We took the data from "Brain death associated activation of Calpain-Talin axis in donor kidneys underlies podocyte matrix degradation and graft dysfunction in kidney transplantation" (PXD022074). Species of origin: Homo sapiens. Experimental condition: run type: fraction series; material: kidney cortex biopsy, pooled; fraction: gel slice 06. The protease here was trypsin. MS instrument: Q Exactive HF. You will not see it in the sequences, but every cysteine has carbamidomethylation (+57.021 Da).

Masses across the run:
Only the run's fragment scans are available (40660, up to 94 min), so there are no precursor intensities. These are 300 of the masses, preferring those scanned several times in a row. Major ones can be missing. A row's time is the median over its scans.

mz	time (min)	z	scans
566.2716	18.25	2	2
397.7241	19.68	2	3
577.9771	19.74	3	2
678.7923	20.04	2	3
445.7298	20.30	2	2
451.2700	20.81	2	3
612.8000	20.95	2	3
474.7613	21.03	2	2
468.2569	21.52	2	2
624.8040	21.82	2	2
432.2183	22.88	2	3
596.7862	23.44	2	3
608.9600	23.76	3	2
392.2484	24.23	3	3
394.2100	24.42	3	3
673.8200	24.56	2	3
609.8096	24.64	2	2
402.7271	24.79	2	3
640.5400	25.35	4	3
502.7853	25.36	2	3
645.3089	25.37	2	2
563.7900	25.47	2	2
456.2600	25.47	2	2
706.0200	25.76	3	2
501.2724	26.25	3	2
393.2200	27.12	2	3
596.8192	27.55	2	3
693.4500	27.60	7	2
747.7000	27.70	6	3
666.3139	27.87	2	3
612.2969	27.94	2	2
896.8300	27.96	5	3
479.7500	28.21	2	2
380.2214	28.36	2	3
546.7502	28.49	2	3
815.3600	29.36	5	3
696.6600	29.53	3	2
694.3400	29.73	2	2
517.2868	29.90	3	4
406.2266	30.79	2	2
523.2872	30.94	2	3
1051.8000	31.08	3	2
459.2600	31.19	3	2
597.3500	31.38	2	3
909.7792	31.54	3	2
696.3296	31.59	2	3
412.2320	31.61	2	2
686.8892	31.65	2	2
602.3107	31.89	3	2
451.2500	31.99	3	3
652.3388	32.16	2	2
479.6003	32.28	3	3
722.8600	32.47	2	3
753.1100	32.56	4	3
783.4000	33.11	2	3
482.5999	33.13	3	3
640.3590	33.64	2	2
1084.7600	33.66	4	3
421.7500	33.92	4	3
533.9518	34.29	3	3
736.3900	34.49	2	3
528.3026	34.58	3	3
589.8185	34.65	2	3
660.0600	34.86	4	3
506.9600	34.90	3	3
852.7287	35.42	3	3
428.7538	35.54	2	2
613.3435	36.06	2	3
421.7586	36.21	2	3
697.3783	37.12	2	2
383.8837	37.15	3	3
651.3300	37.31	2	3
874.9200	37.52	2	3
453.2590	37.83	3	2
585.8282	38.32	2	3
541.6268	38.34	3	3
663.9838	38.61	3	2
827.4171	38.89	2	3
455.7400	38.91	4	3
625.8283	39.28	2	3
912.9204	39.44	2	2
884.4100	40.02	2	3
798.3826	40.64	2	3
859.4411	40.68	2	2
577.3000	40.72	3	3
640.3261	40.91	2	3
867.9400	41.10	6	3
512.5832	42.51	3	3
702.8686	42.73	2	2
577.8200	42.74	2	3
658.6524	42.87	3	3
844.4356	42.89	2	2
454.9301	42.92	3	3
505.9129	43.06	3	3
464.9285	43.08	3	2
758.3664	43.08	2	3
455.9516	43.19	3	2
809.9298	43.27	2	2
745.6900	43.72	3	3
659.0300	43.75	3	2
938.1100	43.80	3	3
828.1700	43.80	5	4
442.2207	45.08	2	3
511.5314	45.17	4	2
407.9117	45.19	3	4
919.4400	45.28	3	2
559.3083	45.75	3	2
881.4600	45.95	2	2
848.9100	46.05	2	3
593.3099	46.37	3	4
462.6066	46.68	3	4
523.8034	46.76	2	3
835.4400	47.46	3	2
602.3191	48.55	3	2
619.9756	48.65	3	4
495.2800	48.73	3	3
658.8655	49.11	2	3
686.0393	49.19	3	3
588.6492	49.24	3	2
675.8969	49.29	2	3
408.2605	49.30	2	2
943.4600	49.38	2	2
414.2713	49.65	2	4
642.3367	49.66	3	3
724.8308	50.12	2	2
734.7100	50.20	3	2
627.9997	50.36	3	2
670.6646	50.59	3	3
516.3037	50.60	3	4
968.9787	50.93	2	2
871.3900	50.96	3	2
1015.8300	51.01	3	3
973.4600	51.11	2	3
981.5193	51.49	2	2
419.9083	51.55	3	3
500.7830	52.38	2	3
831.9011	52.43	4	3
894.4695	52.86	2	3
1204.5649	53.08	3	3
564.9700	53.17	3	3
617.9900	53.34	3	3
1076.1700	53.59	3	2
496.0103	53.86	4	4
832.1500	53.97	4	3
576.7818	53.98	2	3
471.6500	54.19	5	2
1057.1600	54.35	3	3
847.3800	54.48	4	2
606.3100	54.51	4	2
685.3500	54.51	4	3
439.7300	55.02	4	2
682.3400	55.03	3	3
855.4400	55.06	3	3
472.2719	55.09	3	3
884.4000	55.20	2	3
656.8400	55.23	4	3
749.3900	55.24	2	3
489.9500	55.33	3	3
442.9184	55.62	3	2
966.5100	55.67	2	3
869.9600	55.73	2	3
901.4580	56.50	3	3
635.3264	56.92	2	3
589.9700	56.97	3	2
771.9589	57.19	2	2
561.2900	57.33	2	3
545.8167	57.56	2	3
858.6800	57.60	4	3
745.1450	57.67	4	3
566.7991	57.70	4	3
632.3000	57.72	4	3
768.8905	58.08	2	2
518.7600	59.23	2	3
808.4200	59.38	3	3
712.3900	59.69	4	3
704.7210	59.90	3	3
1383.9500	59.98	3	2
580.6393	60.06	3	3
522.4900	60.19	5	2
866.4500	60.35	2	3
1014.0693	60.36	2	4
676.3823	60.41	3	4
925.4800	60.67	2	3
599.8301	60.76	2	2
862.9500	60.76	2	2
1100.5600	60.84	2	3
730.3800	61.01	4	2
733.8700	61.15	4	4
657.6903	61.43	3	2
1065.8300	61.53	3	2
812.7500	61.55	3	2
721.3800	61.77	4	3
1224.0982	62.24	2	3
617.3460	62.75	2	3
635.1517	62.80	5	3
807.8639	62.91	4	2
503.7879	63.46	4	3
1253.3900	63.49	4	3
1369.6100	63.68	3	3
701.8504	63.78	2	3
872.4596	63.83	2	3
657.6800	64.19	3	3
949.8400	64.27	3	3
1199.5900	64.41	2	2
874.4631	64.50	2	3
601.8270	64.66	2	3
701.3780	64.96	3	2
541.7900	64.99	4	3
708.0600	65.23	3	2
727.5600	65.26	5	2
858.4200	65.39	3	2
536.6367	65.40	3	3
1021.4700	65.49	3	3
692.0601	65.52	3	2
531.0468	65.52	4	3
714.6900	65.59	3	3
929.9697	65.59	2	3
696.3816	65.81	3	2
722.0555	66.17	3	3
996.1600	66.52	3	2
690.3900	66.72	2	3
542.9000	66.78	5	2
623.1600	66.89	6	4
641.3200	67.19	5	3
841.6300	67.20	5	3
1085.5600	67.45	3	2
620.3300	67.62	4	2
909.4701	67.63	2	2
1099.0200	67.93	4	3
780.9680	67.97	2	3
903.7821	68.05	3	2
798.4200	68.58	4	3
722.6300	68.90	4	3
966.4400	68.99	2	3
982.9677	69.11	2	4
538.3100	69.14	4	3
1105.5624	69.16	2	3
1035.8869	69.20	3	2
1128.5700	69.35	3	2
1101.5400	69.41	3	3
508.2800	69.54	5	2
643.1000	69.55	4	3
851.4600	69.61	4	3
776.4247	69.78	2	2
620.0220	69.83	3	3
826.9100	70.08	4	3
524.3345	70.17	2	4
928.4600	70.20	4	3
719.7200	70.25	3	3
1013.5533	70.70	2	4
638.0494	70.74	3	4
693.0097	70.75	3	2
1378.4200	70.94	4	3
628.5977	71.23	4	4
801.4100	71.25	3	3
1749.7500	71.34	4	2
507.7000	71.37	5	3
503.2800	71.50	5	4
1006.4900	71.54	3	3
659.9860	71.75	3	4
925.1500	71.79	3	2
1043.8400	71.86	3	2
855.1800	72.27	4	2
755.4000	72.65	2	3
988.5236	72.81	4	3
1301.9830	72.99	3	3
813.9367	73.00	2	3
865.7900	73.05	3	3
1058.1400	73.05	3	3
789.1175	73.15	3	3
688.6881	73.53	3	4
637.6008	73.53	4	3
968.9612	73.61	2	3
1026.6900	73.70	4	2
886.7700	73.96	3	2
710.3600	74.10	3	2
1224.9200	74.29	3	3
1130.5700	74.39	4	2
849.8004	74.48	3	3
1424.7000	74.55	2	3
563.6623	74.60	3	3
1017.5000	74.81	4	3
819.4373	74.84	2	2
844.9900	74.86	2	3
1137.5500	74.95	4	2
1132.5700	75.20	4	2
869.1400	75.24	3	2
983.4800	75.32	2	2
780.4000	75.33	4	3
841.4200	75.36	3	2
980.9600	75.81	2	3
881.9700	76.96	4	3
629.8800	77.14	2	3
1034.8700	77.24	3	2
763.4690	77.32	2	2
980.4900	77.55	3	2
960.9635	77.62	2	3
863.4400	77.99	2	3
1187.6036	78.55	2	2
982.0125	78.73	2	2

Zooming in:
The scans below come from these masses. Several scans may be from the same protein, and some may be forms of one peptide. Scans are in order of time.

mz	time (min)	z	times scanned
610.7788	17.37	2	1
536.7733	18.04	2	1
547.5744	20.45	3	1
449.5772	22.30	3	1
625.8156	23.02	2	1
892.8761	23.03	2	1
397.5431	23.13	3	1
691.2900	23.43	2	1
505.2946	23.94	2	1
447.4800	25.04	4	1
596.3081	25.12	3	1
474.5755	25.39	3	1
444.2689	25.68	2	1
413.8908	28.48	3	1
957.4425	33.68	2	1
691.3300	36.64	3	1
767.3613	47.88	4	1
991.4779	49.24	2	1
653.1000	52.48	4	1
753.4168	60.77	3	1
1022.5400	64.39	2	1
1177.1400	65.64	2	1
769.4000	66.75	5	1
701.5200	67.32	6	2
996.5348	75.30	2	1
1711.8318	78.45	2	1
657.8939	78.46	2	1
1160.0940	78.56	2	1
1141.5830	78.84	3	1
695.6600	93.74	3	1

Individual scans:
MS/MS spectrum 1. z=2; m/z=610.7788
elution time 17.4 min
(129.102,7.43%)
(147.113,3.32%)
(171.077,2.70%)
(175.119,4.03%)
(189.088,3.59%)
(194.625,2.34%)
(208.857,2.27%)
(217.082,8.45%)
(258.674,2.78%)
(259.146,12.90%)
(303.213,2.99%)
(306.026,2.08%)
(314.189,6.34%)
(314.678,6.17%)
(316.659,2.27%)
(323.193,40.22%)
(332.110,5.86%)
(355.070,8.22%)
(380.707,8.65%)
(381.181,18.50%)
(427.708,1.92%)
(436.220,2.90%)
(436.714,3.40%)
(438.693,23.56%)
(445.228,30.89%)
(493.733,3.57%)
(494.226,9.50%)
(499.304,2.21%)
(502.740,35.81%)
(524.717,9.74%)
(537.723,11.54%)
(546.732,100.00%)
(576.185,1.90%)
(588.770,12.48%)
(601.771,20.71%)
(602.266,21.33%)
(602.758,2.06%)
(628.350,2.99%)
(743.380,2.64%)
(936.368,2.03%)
Best candidate: TDDEDEGRRK, probability 0.99
Protein: FERM, ARHGEF and pleckstrin domain-containing protein 1 (FARP1, Q9Y4F1)
Peak assignments: y1 = 147.113 | y2 = 303.213 | y5++ = 323.193 | y6++ = 380.707 | y7++ = 445.228 | y8++ = 502.740 | b2 = 217.082 | b3 = 332.110 | b5 = 576.185 | b9++ = 537.723 | y1-H2O = 129.102 | y4-NH3 = 499.304 | y5-NH3 = 628.350 | y5-H2O++ = 314.189 | y5-NH3++ = 314.678 | y6-NH3 = 743.380 | y7-H2O++ = 436.220 | y7-NH3++ = 436.714 | y8-H2O++ = 493.733 | y8-NH3++ = 494.226 | a2 = 189.088 | precursor-H2O++ = 601.771 | precursor-NH3++ = 602.266

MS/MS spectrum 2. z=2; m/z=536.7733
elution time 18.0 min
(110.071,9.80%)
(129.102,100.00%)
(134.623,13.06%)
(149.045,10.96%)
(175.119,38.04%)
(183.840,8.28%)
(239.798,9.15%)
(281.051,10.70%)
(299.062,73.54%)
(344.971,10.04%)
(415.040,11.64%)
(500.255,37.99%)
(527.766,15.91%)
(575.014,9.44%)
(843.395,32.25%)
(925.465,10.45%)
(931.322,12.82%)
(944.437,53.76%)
Best candidate: KTEVDTSHR, probability 0.99
Protein: Tetratricopeptide repeat protein 21B (TTC21B, Q7Z4L5)
Peak assignments: y1 = 175.119 | y4 = 500.255 | y7 = 843.395 | y8 = 944.437 | precursor-H2O++ = 527.766 | H immonium = 110.071

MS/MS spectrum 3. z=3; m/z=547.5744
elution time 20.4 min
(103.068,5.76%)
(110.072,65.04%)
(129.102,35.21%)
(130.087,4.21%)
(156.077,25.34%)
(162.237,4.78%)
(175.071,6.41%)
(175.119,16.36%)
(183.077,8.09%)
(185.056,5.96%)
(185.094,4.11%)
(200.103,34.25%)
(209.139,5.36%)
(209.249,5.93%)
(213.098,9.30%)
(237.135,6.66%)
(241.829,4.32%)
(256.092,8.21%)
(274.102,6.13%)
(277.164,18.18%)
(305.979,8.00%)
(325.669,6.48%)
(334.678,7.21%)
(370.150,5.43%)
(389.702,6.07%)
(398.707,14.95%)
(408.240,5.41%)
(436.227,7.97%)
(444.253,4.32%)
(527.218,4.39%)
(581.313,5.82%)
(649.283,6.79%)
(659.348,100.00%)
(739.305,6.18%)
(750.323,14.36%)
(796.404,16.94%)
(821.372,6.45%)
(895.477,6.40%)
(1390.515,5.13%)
Best candidate: SRLSHSM[Oxidation]SPDAQDGH, probability 0.99
Protein: Cordon-bleu protein-like 1 (COBLL1, Q53SF7)
Peak assignments: y1 = 156.077 | y2 = 213.098 | y5 = 527.218 | y7 = 739.305 | y7++ = 370.150 | b4 = 444.253 | b5 = 581.313 | b6++ = 334.678 | b6-H2O++ = 325.669 | H immonium = 110.072
Likely interfering peptide: AQVHPSSVNR (2+, m/z 547.79): y1 = 175.119 | b2 = 200.103 | b4 = 436.227 | y6 = 659.348 | y7 = 796.404 | y8 = 895.477

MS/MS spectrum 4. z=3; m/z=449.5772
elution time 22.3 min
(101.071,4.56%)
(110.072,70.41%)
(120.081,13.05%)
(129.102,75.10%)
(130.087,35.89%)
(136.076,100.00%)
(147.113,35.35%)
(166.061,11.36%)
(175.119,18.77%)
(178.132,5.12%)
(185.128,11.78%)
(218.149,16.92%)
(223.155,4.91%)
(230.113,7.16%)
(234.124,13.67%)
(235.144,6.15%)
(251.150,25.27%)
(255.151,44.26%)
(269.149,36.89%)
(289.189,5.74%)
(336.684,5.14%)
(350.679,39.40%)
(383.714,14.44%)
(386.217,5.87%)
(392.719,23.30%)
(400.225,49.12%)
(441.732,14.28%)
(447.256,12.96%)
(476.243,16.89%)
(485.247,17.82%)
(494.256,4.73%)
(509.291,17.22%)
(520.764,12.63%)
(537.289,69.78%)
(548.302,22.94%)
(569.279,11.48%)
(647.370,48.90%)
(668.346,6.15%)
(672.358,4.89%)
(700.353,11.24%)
Best candidate: RVSGHYVTSAAAK, probability 0.99
Protein: Cordon-bleu protein-like 1 (COBLL1, Q53SF7)
Peak assignments: y1 = 147.113 | y2 = 218.149 | y3 = 289.189 | y5 = 447.256 | y6 = 548.302 | y7 = 647.370 | b4 = 400.225 | b5 = 537.289 | b5++ = 269.149 | b6 = 700.353 | b6++ = 350.679 | b9++ = 494.256 | y1-H2O = 129.102 | y1-NH3 = 130.087 | b2-NH3++ = 120.081 | b8-H2O++ = 441.732 | b9-H2O++ = 485.247 | b10-H2O++ = 520.764 | a5 = 509.291 | a6 = 672.358 | SAA internal = 230.113 | H immonium = 110.072 | Y immonium = 136.076

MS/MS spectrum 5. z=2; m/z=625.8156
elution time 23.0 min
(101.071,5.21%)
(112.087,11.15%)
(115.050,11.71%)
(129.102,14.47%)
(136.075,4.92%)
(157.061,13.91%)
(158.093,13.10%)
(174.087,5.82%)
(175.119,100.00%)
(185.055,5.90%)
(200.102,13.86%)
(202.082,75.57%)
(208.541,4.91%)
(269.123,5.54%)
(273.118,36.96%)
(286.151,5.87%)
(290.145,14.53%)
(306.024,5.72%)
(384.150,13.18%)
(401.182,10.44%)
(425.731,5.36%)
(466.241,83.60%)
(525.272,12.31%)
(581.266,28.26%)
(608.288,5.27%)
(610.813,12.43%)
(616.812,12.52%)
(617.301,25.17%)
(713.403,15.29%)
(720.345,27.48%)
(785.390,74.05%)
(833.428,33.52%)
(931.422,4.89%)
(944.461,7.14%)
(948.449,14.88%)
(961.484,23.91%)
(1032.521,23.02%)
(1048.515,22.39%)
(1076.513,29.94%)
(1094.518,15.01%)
Best candidate: SNAQIRDYQR, probability 0.99
Protein: FERM, ARHGEF and pleckstrin domain-containing protein 1 (FARP1, Q9Y4F1)
Peak assignments: y1 = 175.119 | y3 = 466.241 | y4 = 581.266 | y6++ = 425.731 | y8++ = 525.272 | b2 = 202.082 | b3 = 273.118 | b4 = 401.182 | b7 = 785.390 | b8 = 948.449 | b9 = 1076.513 | y1-NH3 = 158.093 | y2-NH3 = 286.151 | y5-NH3 = 720.345 | y6-NH3 = 833.428 | y7-NH3 = 961.484 | y8-NH3 = 1032.521 | b2-NH3 = 185.055 | b4-NH3 = 384.150 | b8-NH3 = 931.422 | a2 = 174.087 | a9 = 1048.515 | precursor-H2O++ = 616.812 | precursor-NH3++ = 617.301 | AQ internal = 200.102 | Q immonium = 101.071 | R-NH3 immonium = 112.087 | Y immonium = 136.075

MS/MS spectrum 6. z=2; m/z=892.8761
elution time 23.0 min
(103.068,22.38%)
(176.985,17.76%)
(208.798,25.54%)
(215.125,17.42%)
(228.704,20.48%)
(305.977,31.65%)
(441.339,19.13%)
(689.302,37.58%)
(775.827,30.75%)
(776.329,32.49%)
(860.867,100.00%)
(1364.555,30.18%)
Best candidate: SM[Oxidation]SVDETDKSPCEAGR, probability 0.90
Protein: Cordon-bleu protein-like 1 (COBLL1, Q53SF7)
Peak assignments: y6 = 689.302 | y7 = 776.329 | y12 = 1364.555 | y14++ = 775.827

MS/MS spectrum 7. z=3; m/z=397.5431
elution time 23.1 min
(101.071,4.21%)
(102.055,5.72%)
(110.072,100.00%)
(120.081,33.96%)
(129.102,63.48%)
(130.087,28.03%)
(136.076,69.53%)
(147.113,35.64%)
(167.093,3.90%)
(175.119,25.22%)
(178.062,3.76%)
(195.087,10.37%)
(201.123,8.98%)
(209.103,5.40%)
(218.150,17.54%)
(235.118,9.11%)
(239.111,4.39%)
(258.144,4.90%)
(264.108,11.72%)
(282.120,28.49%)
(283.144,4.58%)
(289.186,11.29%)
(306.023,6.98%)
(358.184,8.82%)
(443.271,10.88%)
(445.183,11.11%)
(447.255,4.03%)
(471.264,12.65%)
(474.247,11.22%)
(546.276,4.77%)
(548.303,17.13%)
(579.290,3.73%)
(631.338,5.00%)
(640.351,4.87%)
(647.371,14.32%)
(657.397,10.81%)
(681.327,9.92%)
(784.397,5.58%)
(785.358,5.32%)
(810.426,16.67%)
Compared with scan 4, the neutral mass is about 156.10 Da lighter. Recurring here: scan 4's y1, y2, y3, y5, y6 and y7.
Best candidate: VSGHYVTSAAAK, probability 0.99
Protein: Cordon-bleu protein-like 1 (COBLL1, Q53SF7)
Peak assignments: y1 = 147.113 | y2 = 218.150 | y3 = 289.186 | y5 = 447.255 | y6 = 548.303 | y7 = 647.371 | y8 = 810.426 | y9++ = 474.247 | y11++ = 546.276 | y1-H2O = 129.102 | y1-NH3 = 130.087 | y2-NH3 = 201.123 | GH-CO internal = 167.093 | GH internal = 195.087 | SGH-H2O internal = 264.108 | SGH internal = 282.120 | SGHY internal = 445.183 | H immonium = 110.072 | Y immonium = 136.076

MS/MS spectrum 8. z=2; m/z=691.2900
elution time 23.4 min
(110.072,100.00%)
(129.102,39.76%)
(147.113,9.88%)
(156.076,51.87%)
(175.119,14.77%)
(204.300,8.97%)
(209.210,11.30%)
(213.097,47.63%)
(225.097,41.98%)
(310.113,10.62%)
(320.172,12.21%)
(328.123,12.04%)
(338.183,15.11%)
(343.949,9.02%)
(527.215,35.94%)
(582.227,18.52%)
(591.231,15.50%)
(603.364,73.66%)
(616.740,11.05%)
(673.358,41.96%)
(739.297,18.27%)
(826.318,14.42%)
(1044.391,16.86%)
Relative to scan 3, this peptide measures about 259.14 Da lighter. The peaks in common include scan 3's y1, y2, y5 and y7.
Best candidate: LSHSMSPDAQDGH, probability 0.90
Protein: Cordon-bleu protein-like 1 (COBLL1, Q53SF7)
Peak assignments: y1 = 156.076 | y2 = 213.097 | y3 = 328.123 | y5 = 527.215 | y7 = 739.297 | y8 = 826.318 | y10 = 1044.391 | y11++ = 591.231 | b3 = 338.183 | y3-H2O = 310.113 | y11-H2O++ = 582.227 | b3-H2O = 320.172 | SH internal = 225.097 | H immonium = 110.072

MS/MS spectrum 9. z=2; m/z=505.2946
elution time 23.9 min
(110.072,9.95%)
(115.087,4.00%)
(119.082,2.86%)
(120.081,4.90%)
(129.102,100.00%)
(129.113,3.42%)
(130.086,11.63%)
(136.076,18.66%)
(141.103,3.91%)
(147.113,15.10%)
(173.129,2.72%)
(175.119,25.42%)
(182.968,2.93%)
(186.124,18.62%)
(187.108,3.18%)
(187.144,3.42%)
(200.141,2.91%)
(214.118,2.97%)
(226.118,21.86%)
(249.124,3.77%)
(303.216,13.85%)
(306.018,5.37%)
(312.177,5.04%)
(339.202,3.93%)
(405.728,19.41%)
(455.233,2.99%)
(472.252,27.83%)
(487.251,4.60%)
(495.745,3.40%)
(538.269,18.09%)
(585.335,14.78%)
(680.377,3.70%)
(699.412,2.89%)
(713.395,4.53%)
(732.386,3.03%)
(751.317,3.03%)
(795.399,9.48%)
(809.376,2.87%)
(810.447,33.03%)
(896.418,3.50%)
Best candidate: AKPQIPAER, probability 0.99
Protein: Ubiquitin carboxyl-terminal hydrolase 8 (USP8, P40818)
Peak assignments: y1 = 175.119 | y4 = 472.252 | y5 = 585.335 | y6 = 713.395 | y7 = 810.447 | y7++ = 405.728 | b2 = 200.141 | PQI internal = 339.202 | R immonium = 129.113

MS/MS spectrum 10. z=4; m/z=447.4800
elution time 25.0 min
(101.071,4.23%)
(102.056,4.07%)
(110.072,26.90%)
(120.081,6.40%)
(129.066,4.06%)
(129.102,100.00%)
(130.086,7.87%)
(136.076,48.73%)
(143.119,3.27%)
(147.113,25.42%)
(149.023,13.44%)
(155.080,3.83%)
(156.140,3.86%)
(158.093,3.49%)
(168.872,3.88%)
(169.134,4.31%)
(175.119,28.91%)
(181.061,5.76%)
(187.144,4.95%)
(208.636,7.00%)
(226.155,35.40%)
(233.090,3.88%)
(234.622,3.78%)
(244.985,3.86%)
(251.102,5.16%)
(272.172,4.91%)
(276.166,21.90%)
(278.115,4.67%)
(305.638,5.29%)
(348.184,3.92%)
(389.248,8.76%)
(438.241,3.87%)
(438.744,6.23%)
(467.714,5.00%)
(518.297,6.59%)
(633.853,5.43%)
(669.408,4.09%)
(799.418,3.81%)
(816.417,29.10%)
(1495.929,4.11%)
Best candidate: QDYNPKPKPSNEITR, probability 0.90
Protein: Cordon-bleu protein-like 1 (COBLL1, Q53SF7)
Peak assignments: y1 = 175.119 | y2 = 276.166 | y3 = 389.248 | y4 = 518.297 | y7 = 816.417 | y11++ = 633.853 | y1-NH3 = 158.093 | a1 = 101.071 | E immonium = 102.056 | Y immonium = 136.076

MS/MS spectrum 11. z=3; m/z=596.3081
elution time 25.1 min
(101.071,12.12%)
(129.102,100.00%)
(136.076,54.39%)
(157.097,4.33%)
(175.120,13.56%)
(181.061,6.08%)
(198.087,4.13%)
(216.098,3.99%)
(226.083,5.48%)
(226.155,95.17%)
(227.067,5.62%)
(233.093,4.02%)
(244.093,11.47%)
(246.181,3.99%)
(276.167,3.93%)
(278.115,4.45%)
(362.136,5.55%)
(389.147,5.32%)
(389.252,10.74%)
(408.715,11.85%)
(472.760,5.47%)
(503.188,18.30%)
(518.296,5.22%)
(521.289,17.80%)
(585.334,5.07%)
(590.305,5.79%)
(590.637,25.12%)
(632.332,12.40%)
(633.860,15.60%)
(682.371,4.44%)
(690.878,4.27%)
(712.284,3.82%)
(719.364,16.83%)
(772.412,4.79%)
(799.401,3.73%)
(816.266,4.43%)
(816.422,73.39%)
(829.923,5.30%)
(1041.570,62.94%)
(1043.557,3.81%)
The same neutral mass as scan 10, at another charge and at about the same time. Recurring here: scan 10's y1, y2, y3, y4, y7 and y11++.
Best candidate: QDYNPKPKPSNEITR, probability 0.99
Protein: Cordon-bleu protein-like 1 (COBLL1, Q53SF7)
Peak assignments: y1 = 175.120 | y2 = 276.167 | y3 = 389.252 | y4 = 518.296 | y5 = 632.332 | y6 = 719.364 | y7 = 816.422 | y7++ = 408.715 | y8++ = 472.760 | y9 = 1041.570 | y9++ = 521.289 | y10++ = 585.334 | y11++ = 633.860 | y12++ = 690.878 | y13++ = 772.412 | y14++ = 829.923 | b2 = 244.093 | y7-NH3 = 799.401 | y12-NH3++ = 682.371 | b2-H2O = 226.083 | b2-NH3 = 227.067 | b3-H2O = 389.147 | b4-H2O = 503.188 | a1 = 101.071 | a2 = 216.098 | precursor-H2O+++ = 590.305 | precursor-NH3+++ = 590.637 | PK internal = 226.155 | YN internal = 278.115 | Y immonium = 136.076

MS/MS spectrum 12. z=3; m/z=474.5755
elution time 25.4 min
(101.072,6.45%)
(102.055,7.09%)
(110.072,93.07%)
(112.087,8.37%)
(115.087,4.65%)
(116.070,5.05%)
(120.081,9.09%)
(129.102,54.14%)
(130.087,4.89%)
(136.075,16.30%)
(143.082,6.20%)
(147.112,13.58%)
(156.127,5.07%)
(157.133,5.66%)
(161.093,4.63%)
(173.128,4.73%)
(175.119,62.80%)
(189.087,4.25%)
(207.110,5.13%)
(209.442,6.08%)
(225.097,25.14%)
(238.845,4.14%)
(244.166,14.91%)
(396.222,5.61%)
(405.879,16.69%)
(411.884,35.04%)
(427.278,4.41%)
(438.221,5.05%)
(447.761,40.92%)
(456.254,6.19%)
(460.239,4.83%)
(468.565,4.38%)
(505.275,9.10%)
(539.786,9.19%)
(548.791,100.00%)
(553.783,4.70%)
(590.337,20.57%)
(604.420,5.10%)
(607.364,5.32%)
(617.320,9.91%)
Best candidate: TSHSDSSIYLRR, probability 0.99
Protein: Calmin (CLMN, Q96JQ2)
Peak assignments: y1 = 175.119 | y4 = 607.364 | y7++ = 447.761 | y8++ = 505.275 | y9++ = 548.791 | y10++ = 617.320 | y10+++ = 411.884 | b2 = 189.087 | y3-NH3 = 427.278 | y4-NH3 = 590.337 | y9-H2O++ = 539.786 | a2 = 161.093 | SH internal = 225.097 | H immonium = 110.072 | R-NH3 immonium = 112.087 | Y immonium = 136.075

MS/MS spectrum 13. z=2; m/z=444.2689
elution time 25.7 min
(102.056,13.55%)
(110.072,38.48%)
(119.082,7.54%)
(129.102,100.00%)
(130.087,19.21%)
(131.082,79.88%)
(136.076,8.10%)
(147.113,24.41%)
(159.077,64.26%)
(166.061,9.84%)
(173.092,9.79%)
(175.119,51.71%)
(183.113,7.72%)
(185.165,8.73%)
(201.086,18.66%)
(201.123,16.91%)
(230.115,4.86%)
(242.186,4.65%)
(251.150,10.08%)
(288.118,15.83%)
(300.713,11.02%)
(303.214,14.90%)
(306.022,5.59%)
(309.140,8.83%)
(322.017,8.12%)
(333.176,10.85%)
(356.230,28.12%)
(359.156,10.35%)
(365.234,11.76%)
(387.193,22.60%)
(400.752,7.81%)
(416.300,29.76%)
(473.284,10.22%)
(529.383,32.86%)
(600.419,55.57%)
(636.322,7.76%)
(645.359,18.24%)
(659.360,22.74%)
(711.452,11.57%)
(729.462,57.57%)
Best candidate: SAEAILKR, probability 0.99
Protein: Rabankyrin-5 (ANKFY1, Q9P2R3)
Peak assignments: y1 = 175.119 | y2 = 303.214 | y3 = 416.300 | y4 = 529.383 | y5 = 600.419 | y5++ = 300.713 | y6 = 729.462 | y6++ = 365.234 | y7++ = 400.752 | b2 = 159.077 | b3 = 288.118 | b4 = 359.156 | y6-H2O = 711.452 | y6-H2O++ = 356.230 | a2 = 131.082 | AE-CO internal = 173.092 | AE internal = 201.086 | LK internal = 242.186 | E immonium = 102.056

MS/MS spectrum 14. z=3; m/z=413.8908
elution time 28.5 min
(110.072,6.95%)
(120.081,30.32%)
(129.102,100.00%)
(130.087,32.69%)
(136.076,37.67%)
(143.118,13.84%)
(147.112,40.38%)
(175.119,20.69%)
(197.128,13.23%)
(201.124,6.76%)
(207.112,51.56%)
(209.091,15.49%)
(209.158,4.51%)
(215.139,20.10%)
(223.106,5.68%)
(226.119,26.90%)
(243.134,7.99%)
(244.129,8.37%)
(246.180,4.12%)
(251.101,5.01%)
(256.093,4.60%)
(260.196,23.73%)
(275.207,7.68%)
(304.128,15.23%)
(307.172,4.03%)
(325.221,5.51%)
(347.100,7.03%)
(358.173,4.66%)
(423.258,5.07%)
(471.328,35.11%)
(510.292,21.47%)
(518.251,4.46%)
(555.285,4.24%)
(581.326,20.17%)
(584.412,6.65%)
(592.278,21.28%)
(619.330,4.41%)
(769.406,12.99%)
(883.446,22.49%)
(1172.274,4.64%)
Best candidate: IDKNSTASYLK, probability 0.99
Protein: Cordon-bleu protein-like 1 (COBLL1, Q53SF7)
Peak assignments: y1 = 147.112 | y2 = 260.196 | y3 = 423.258 | y4 = 510.292 | y5 = 581.326 | y7 = 769.406 | y8 = 883.446 | y1-H2O = 129.102 | y1-NH3 = 130.087 | a2 = 201.124 | DKN internal = 358.173 | Y immonium = 136.076

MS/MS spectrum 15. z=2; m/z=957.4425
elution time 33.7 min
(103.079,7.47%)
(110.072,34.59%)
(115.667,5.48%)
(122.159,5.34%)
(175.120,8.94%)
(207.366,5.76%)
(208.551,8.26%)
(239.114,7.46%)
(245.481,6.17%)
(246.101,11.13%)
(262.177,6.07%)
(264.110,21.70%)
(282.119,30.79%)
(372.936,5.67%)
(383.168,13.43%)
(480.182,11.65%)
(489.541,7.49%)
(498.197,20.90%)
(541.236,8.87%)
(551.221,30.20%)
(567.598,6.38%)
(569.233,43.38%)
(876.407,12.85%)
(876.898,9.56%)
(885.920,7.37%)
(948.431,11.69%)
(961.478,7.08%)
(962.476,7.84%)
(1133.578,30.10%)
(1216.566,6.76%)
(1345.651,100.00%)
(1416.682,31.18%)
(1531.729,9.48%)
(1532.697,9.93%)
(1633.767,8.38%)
Best candidate: GSHTDAPDTATGNCLLQR, probability 0.90
Protein: Rabankyrin-5 (ANKFY1, Q9P2R3)
Peak assignments: y1 = 175.120 | y8 = 961.478 | y10 = 1133.578 | y12 = 1345.651 | y13 = 1416.682 | y14 = 1531.729 | b3 = 282.119 | b4 = 383.168 | b5 = 498.197 | b6 = 569.233 | y16-H2O++ = 876.407 | y16-NH3++ = 876.898 | b3-H2O = 264.110 | b5-H2O = 480.182 | b6-H2O = 551.221 | a6 = 541.236 | precursor-H2O++ = 948.431 | HT internal = 239.114 | H immonium = 110.072 | y8 M+1 = 962.476

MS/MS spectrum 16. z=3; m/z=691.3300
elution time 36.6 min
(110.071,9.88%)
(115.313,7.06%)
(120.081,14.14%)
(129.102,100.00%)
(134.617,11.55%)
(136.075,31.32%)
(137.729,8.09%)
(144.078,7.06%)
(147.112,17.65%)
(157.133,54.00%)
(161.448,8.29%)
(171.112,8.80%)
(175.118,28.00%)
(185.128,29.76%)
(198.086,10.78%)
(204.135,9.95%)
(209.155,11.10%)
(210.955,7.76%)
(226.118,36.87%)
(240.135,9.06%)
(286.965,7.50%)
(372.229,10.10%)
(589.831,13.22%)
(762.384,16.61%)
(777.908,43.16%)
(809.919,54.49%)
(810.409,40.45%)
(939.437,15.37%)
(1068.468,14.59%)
Best candidate: none found

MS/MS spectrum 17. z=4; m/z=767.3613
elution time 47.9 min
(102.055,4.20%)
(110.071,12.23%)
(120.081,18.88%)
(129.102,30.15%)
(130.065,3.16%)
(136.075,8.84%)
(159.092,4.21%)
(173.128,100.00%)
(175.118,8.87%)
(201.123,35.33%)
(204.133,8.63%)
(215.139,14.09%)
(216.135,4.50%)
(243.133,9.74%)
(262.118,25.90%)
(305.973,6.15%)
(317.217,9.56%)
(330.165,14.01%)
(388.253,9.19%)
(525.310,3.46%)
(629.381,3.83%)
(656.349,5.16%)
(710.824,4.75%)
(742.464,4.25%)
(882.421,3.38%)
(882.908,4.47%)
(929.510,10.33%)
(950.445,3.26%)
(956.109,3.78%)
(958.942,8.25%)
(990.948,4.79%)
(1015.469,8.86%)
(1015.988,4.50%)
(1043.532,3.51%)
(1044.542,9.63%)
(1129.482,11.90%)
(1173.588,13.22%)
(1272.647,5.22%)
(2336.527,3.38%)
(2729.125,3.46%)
Best candidate: SLEISKDWQSETIEYKDDQDMHALGK, probability 0.90
Protein: Cordon-bleu protein-like 1 (COBLL1, Q53SF7)
Peak assignments: y2 = 204.133 | y3 = 317.217 | y4 = 388.253 | y5 = 525.310 | y6 = 656.349 | y10 = 1129.482 | y12++ = 710.824 | y15++ = 882.421 | y24+++ = 956.109 | b2 = 201.123 | b3 = 330.165 | y1-H2O = 129.102 | a2 = 173.128 | TI internal = 215.139 | SK internal = 216.135 | LE internal = 243.133 | E immonium = 102.055 | H immonium = 110.071 | Y immonium = 136.075 | W immonium = 159.092

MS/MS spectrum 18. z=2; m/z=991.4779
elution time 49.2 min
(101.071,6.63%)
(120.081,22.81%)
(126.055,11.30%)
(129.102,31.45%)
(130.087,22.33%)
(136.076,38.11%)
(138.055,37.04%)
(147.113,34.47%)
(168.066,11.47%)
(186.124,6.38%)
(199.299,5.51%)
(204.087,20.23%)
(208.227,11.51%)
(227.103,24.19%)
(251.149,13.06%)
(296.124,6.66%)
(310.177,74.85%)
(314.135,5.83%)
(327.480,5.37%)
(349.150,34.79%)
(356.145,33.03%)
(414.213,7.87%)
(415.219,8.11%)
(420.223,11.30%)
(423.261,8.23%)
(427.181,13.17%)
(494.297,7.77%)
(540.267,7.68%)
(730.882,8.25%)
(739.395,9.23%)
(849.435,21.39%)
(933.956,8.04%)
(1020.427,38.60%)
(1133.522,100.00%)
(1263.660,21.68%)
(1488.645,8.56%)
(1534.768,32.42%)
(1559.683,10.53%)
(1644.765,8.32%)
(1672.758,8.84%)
Best candidate: DYQDVRNEIPEEALYK, probability 0.99
Protein: Plasma membrane calcium-transporting ATPase 1 (ATP2B1, P20020)
Peak assignments: y1 = 147.113 | y2 = 310.177 | y3 = 423.261 | y4 = 494.297 | y7 = 849.435 | y12++ = 730.882 | y15++ = 933.956 | b8 = 1020.427 | b9 = 1133.522 | b12 = 1488.645 | b13 = 1559.683 | b14 = 1672.758 | y1-H2O = 129.102 | y1-NH3 = 130.087 | PE internal = 227.103 | PEE internal = 356.145 | PEEA internal = 427.181 | PEEAL internal = 540.267 | Q immonium = 101.071 | Y immonium = 136.076

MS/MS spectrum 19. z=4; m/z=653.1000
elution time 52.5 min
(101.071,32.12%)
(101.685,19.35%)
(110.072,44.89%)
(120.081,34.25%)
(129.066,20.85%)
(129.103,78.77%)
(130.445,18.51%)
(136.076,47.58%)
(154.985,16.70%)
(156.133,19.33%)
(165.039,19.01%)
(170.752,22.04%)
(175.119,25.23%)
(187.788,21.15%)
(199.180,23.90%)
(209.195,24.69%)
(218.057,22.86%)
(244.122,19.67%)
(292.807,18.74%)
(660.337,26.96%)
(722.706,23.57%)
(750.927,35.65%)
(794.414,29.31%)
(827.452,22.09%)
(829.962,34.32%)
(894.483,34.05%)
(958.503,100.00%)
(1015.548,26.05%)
Best candidate: GAVASGHLQESATSVQTALLNRLER selected as M+1, probability 0.80; or GAVASGHLQ[Deamidated]ESATSVQTALLNRLER, probability 0.10
The extra dalton could be deamidation or an isotope peak.
Protein: Aftiphilin (AFTPH, Q6ULP2)
Peak assignments (top candidate): y1 = 175.119 | y13++ = 750.927 | y15++ = 829.962 | y16++ = 894.483 | y17++ = 958.503 | y22+++ = 794.414 | y23+++ = 827.452 | b2 = 129.066 | a2 = 101.071 | H immonium = 110.072

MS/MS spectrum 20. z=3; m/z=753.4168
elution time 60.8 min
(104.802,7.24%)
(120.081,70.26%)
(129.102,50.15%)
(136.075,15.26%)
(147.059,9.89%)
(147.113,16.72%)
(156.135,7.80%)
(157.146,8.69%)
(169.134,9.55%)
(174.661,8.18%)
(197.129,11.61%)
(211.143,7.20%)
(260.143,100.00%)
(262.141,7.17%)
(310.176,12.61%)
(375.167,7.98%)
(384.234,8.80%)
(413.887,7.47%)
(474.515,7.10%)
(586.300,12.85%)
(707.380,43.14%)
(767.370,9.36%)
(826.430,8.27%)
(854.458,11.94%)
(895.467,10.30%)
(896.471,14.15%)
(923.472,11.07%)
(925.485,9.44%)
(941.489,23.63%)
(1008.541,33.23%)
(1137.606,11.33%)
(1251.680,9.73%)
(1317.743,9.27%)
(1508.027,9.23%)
Best candidate: NRLPPEFSPVIIKEWAAYK, probability 0.99
Protein: Constitutive coactivator of PPAR-gamma-like protein 1 (FAM120A, Q9NZB2)
Peak assignments: y1 = 147.113 | y2 = 310.176 | y6 = 767.370 | y7 = 895.467 | y8 = 1008.541 | y11 = 1317.743 | b3 = 384.234 | b6 = 707.380 | b7 = 854.458 | b8 = 941.489 | b10 = 1137.606 | y1-H2O = 129.102 | b8-H2O = 923.472 | PV-CO internal = 169.134 | PV internal = 197.129 | LP internal = 211.143 | F immonium = 120.081 | Y immonium = 136.075

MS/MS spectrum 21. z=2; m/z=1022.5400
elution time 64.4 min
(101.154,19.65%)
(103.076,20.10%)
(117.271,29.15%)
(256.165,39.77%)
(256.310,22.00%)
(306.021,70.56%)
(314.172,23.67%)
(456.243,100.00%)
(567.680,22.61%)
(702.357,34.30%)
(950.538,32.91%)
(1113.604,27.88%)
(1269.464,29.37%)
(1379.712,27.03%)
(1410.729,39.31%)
Best candidate: AALAEITEMVAQLHGTM[Oxidation]IK selected as M+1, probability 0.60
Protein: FERM, ARHGEF and pleckstrin domain-containing protein 1 (FARP1, Q9Y4F1), if the peptide is right
Peak assignments: y6 = 702.357 | y10 = 1113.604 | b3 = 256.165 | b5 = 456.243 | y9-CH4SO = 950.538 | LAE internal = 314.172

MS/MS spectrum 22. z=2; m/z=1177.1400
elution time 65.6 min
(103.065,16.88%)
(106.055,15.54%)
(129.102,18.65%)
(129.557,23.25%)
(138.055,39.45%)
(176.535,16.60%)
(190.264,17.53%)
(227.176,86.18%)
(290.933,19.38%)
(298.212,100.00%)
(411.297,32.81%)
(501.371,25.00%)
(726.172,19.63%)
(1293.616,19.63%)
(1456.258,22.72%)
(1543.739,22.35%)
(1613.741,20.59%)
Best candidate: LLAIVADLYEQEQYSDLKIK selected as M+1, probability 0.90
Protein: Rabankyrin-5 (ANKFY1, Q9P2R3)
Peak assignments: y4 = 501.371 | y12 = 1543.739 | b2 = 227.176 | b3 = 298.212 | b4 = 411.297 | y1-H2O = 129.102

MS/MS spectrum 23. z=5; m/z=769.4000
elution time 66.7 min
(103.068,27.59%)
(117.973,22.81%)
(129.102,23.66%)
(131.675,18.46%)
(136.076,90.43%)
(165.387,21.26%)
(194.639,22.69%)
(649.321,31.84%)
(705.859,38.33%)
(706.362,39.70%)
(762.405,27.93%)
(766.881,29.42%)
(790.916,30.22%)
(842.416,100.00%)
Best candidate: SHQDNHPLASLPLLGYSLTIPSESENIQKDYVFK selected as M+2, probability 0.60
Protein: FERM, ARHGEF and pleckstrin domain-containing protein 1 (FARP1, Q9Y4F1), if the peptide is right
Peak assignments: y14++ = 842.416 | b12++ = 649.321 | b13++ = 705.859 | b14++ = 762.405 | b15++ = 790.916 | y1-H2O = 129.102 | Y immonium = 136.076 | b13++ M+1 = 706.362

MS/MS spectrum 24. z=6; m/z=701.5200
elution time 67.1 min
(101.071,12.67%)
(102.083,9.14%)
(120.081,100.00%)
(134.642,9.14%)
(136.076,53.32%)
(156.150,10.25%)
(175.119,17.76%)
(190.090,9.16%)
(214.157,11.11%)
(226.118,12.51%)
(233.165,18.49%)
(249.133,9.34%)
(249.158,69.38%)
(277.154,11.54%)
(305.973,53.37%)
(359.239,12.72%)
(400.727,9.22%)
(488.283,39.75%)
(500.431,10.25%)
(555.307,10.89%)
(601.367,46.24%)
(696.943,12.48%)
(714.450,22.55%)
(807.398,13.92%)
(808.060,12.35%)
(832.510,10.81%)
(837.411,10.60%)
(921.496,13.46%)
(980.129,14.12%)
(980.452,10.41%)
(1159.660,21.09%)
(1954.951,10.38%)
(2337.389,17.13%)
Best candidate: YIPQQDALEDKIVEFHHNHIGQTPAESDFQLLEIAR selected as M+2, probability 0.25; or YIPQQDALEDKIVEFHHN[Deamidated]HIGQTPAESDFQLLEIAR selected as M+1, probability 0.20; or YIPQQDALEDKIVEFHHNHIGQ[Deamidated]TPAESDFQLLEIAR selected as M+1, probability 0.05
The extra dalton could be deamidation or an isotope peak.
Protein: FERM, ARHGEF and pleckstrin domain-containing protein 1 (FARP1, Q9Y4F1), if the peptide is right
Peak assignments (top candidate): y1 = 175.119 | y3 = 359.239 | y4 = 488.283 | y5 = 601.367 | y6 = 714.450 | b2 = 277.154 | y34-NH3++ = 1954.951 | a2 = 249.158 | PQ internal = 226.118 | Q immonium = 101.071 | F immonium = 120.081 | Y immonium = 136.076

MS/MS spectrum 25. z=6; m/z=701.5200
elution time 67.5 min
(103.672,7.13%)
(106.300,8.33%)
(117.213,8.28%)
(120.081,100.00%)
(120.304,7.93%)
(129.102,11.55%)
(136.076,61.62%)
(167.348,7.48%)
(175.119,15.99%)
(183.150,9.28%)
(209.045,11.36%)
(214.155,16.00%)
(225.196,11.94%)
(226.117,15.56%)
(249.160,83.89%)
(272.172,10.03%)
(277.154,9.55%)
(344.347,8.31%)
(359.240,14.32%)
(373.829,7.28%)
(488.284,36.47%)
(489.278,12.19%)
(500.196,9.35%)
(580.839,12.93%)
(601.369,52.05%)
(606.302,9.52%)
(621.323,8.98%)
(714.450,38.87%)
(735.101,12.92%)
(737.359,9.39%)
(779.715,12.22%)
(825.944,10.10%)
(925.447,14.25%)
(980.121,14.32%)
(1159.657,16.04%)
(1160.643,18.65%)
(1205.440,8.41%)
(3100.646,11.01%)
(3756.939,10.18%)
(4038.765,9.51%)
Best candidate: YIPQQDALEDKIVEFHHNHIGQTPAESDFQLLEIAR selected as M+2, probability 0.25; or YIPQQDALEDKIVEFHHN[Deamidated]HIGQTPAESDFQLLEIAR selected as M+1, probability 0.20; or YIPQQDALEDKIVEFHHNHIGQ[Deamidated]TPAESDFQLLEIAR selected as M+1, probability 0.05
The extra dalton could be deamidation or an isotope peak.
Protein: FERM, ARHGEF and pleckstrin domain-containing protein 1 (FARP1, Q9Y4F1), if the peptide is right
Peak assignments (top candidate): y1 = 175.119 | y3 = 359.240 | y4 = 488.284 | y5 = 601.369 | y6 = 714.450 | b2 = 277.154 | a2 = 249.160 | PQ internal = 226.117 | PAESD internal = 500.196 | F immonium = 120.081 | Y immonium = 136.076

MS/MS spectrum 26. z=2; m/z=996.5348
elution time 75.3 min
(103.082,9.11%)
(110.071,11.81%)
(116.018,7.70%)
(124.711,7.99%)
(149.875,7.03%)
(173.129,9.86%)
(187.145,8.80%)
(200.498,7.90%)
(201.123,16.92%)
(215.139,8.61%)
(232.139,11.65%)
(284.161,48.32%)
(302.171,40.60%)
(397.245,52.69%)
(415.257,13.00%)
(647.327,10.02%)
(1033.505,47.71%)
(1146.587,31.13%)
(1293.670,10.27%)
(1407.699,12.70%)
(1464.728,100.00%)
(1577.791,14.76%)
Best candidate: SITIIGGGFLGSELACALGR, probability 0.99
Protein: Apoptosis-inducing factor 1, mitochondrial (AIFM1, O95831)
Peak assignments: y2 = 232.139 | y6 = 647.327 | y10 = 1033.505 | y11 = 1146.587 | y12 = 1293.670 | y14 = 1407.699 | y15 = 1464.728 | y16 = 1577.791 | b2 = 201.123 | b3 = 302.171 | b4 = 415.257 | b3-H2O = 284.161 | b4-H2O = 397.245 | a2 = 173.129 | IT-CO internal = 187.145 | IT internal = 215.139

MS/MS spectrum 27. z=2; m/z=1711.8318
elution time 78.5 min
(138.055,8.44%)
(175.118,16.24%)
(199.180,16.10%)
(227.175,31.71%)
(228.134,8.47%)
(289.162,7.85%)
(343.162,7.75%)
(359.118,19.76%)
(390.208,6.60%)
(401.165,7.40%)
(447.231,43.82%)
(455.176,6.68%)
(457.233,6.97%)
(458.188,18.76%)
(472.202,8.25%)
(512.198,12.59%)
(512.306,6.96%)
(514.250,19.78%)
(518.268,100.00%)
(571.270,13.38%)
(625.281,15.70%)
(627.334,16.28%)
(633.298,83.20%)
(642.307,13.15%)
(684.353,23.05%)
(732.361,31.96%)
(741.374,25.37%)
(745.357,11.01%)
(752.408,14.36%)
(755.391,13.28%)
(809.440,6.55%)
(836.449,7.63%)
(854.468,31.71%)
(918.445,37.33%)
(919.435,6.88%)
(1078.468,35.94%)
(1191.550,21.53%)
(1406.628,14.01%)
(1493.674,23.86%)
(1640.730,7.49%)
Best candidate: ILVQDDLGLPNGLTFDAFSSQLCWVDAGTNR, probability 0.98
Protein: Nidogen-1 (NID1, P14543)
Peak assignments: y1 = 175.118 | y2 = 289.162 | y3 = 390.208 | y4 = 447.231 | y5 = 518.268 | y6 = 633.298 | y7 = 732.361 | y8 = 918.445 | y9 = 1078.468 | y10 = 1191.550 | y12 = 1406.628 | y13 = 1493.674 | y14 = 1640.730 | b2 = 227.175 | b6 = 684.353 | b8 = 854.468 | b8-H2O = 836.449 | a2 = 199.180 | VQ internal = 228.134 | VQD internal = 343.162 | QDD internal = 359.118 | DDLG internal = 401.165 | VQDD internal = 458.188 | QDDL internal = 472.202

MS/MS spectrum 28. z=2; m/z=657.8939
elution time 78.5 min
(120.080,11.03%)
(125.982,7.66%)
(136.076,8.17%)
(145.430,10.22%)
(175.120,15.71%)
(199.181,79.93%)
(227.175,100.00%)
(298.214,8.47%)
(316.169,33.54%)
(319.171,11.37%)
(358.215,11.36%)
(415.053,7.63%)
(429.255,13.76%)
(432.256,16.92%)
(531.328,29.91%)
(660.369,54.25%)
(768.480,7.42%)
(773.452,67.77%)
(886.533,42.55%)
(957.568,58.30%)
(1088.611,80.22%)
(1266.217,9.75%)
Best candidate: ILMALLEVLSGR, probability 0.99
Protein: Calmin (CLMN, Q96JQ2)
Peak assignments: y1 = 175.120 | y3 = 319.171 | y4 = 432.256 | y5 = 531.328 | y6 = 660.369 | y7 = 773.452 | y8 = 886.533 | y9 = 957.568 | y10 = 1088.611 | b2 = 227.175 | b3 = 358.215 | b4 = 429.255 | a2 = 199.181 | ALL internal = 298.214 | LMA internal = 316.169

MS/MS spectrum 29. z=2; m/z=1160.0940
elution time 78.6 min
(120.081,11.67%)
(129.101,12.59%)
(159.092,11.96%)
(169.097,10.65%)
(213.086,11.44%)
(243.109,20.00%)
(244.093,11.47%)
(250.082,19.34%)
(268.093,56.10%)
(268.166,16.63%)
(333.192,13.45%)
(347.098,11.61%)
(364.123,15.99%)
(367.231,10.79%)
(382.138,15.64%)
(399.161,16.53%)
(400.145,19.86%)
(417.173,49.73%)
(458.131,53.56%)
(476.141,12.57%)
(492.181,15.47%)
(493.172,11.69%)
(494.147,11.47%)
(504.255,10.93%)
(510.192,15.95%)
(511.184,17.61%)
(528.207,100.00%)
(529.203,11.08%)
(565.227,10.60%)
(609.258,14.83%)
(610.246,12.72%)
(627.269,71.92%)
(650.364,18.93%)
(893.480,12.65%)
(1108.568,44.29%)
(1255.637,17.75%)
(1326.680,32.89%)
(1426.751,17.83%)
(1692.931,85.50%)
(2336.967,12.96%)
Best candidate: [Acetyl]-ENNQVPAVVAFSQGSVGFLWK, probability 0.30
Protein: Nidogen-1 (NID1, P14543), if the peptide is right
Peak assignments: y2 = 333.192 | y5 = 650.364 | y8 = 893.480 | y10 = 1108.568 | y11 = 1255.637 | y12 = 1326.680 | y16 = 1692.931 | b3 = 400.145 | b4 = 528.207 | b5 = 627.269 | y1-H2O = 129.101 | b2-H2O = 268.093 | b3-H2O = 382.138 | b4-H2O = 510.192 | b4-NH3 = 511.184 | b5-H2O = 609.258 | b5-NH3 = 610.246 | PA internal = 169.097 | NQ internal = 243.109 | VPA internal = 268.166 | VPAV internal = 367.231 | GFLW internal = 504.255 | F immonium = 120.081 | W immonium = 159.092

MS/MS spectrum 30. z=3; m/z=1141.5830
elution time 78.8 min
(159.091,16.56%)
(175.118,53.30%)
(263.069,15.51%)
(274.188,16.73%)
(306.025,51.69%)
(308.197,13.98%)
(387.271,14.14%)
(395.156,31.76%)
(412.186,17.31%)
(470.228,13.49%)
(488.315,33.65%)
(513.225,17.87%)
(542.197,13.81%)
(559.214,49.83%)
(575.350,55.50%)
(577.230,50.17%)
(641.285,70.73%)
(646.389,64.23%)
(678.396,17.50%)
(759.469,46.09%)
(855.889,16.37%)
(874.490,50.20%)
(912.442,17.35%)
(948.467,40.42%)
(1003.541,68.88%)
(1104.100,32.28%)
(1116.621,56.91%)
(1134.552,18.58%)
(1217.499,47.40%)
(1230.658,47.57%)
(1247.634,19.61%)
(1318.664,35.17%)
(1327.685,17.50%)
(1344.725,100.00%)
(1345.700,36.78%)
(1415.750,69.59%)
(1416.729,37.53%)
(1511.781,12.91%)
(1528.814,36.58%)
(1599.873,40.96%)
Best candidate: GADM[Oxidation]SVPDEKGNPPLWLALANNLEDIASTLVR, probability 0.99
Protein: Rabankyrin-5 (ANKFY1, Q9P2R3)
Peak assignments: y1 = 175.118 | y2 = 274.188 | y3 = 387.271 | y4 = 488.315 | y5 = 575.350 | y6 = 646.389 | y7 = 759.469 | y8 = 874.490 | y9 = 1003.541 | y10 = 1116.621 | y11 = 1230.658 | y12 = 1344.725 | y13 = 1415.750 | y14 = 1528.814 | y15 = 1599.873 | b6 = 577.230 | b12 = 1217.499 | b16++ = 855.889 | b17++ = 912.442 | y12-NH3 = 1327.685 | y14-NH3 = 1511.781 | b6-H2O = 559.214 | DM[Oxidation] internal = 263.069 | PPL internal = 308.197 | PDEKGN internal = 641.285 | PPLWLA internal = 678.396 | W immonium = 159.091

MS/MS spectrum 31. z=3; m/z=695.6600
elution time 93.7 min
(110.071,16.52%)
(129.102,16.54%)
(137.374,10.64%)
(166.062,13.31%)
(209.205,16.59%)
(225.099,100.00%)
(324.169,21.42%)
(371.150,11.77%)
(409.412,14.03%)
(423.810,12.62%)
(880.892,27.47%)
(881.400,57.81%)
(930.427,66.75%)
Best candidate: SHVYYFRAESEYTFER selected as M+1, probability 0.60
Protein: FERM, ARHGEF and pleckstrin domain-containing protein 1 (FARP1, Q9Y4F1), if the peptide is right
Peak assignments: y13++ = 880.892 | y14++ = 930.427 | b2 = 225.099 | b3 = 324.169 | H immonium = 110.071 | y13++ M+1 = 881.400

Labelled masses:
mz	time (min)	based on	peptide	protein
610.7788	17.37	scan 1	TDDEDEGRRK	FARP1
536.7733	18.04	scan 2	KTEVDTSHR	TTC21B
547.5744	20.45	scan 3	SRLSHSM[Oxidation]SPDAQDGH	COBLL1
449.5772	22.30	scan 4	RVSGHYVTSAAAK	COBLL1
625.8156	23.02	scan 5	SNAQIRDYQR	FARP1
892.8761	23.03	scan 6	SM[Oxidation]SVDETDKSPCEAGR	COBLL1
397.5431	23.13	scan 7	VSGHYVTSAAAK	COBLL1
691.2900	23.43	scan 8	LSHSMSPDAQDGH	COBLL1
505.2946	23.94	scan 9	AKPQIPAER	USP8
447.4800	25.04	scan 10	QDYNPKPKPSNEITR	COBLL1
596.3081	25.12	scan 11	QDYNPKPKPSNEITR	COBLL1
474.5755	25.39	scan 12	TSHSDSSIYLRR	CLMN
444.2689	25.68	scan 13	SAEAILKR	ANKFY1
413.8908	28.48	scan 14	IDKNSTASYLK	COBLL1
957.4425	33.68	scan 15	GSHTDAPDTATGNCLLQR	ANKFY1
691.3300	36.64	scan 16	unknown	-
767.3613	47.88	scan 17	SLEISKDWQSETIEYKDDQDMHALGK	COBLL1
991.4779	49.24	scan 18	DYQDVRNEIPEEALYK	ATP2B1
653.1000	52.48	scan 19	GAVASGHLQESATSVQTALLNRLER selected as M+1 (uncertain)	AFTPH
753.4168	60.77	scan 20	NRLPPEFSPVIIKEWAAYK	FAM120A
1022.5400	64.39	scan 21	AALAEITEMVAQLHGTM[Oxidation]IK selected as M+1 (uncertain)	FARP1, if the peptide is right
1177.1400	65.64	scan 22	LLAIVADLYEQEQYSDLKIK selected as M+1	ANKFY1
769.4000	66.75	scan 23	SHQDNHPLASLPLLGYSLTIPSESENIQKDYVFK selected as M+2 (uncertain)	FARP1, if the peptide is right
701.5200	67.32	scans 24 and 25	YIPQQDALEDKIVEFHHNHIGQTPAESDFQLLEIAR selected as M+2 (only a guess)	FARP1, if the peptide is right
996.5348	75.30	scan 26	SITIIGGGFLGSELACALGR	AIFM1
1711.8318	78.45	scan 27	ILVQDDLGLPNGLTFDAFSSQLCWVDAGTNR	NID1
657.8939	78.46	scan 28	ILMALLEVLSGR	CLMN
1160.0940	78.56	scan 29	[Acetyl]-ENNQVPAVVAFSQGSVGFLWK (only a guess)	NID1, if the peptide is right
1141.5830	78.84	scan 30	GADM[Oxidation]SVPDEKGNPPLWLALANNLEDIASTLVR	ANKFY1
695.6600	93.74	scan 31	SHVYYFRAESEYTFER selected as M+1 (uncertain)	FARP1, if the peptide is right

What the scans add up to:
- Scans 1 and 5: 2 peptides of FERM, ARHGEF and pleckstrin domain-containing protein 1 (FARP1, Q9Y4F1). These scans cover residues 525-534 and 613-622 of its 1045 residues. Scans 21, 23, 24, 25 and 31 may belong here too.
- Scans 3, 4, 6, 7, 8, 10, 11, 14 and 17: 8 peptides of Cordon-bleu protein-like 1 (COBLL1, Q53SF7). These scans cover residues 324-339, 692-702, 709-723, 741-766, 874-886 and 1114-1128 of its 1128 residues.
- Scans 12 and 28: 2 peptides of Calmin (CLMN, Q96JQ2). These scans cover residues 67-78 and 904-915 of its 1002 residues.
- Scans 13, 15, 22 and 30: 4 peptides of Rabankyrin-5 (ANKFY1, Q9P2R3). These scans cover residues 54-73, 447-464, 678-709 and 852-859 of its 1169 residues.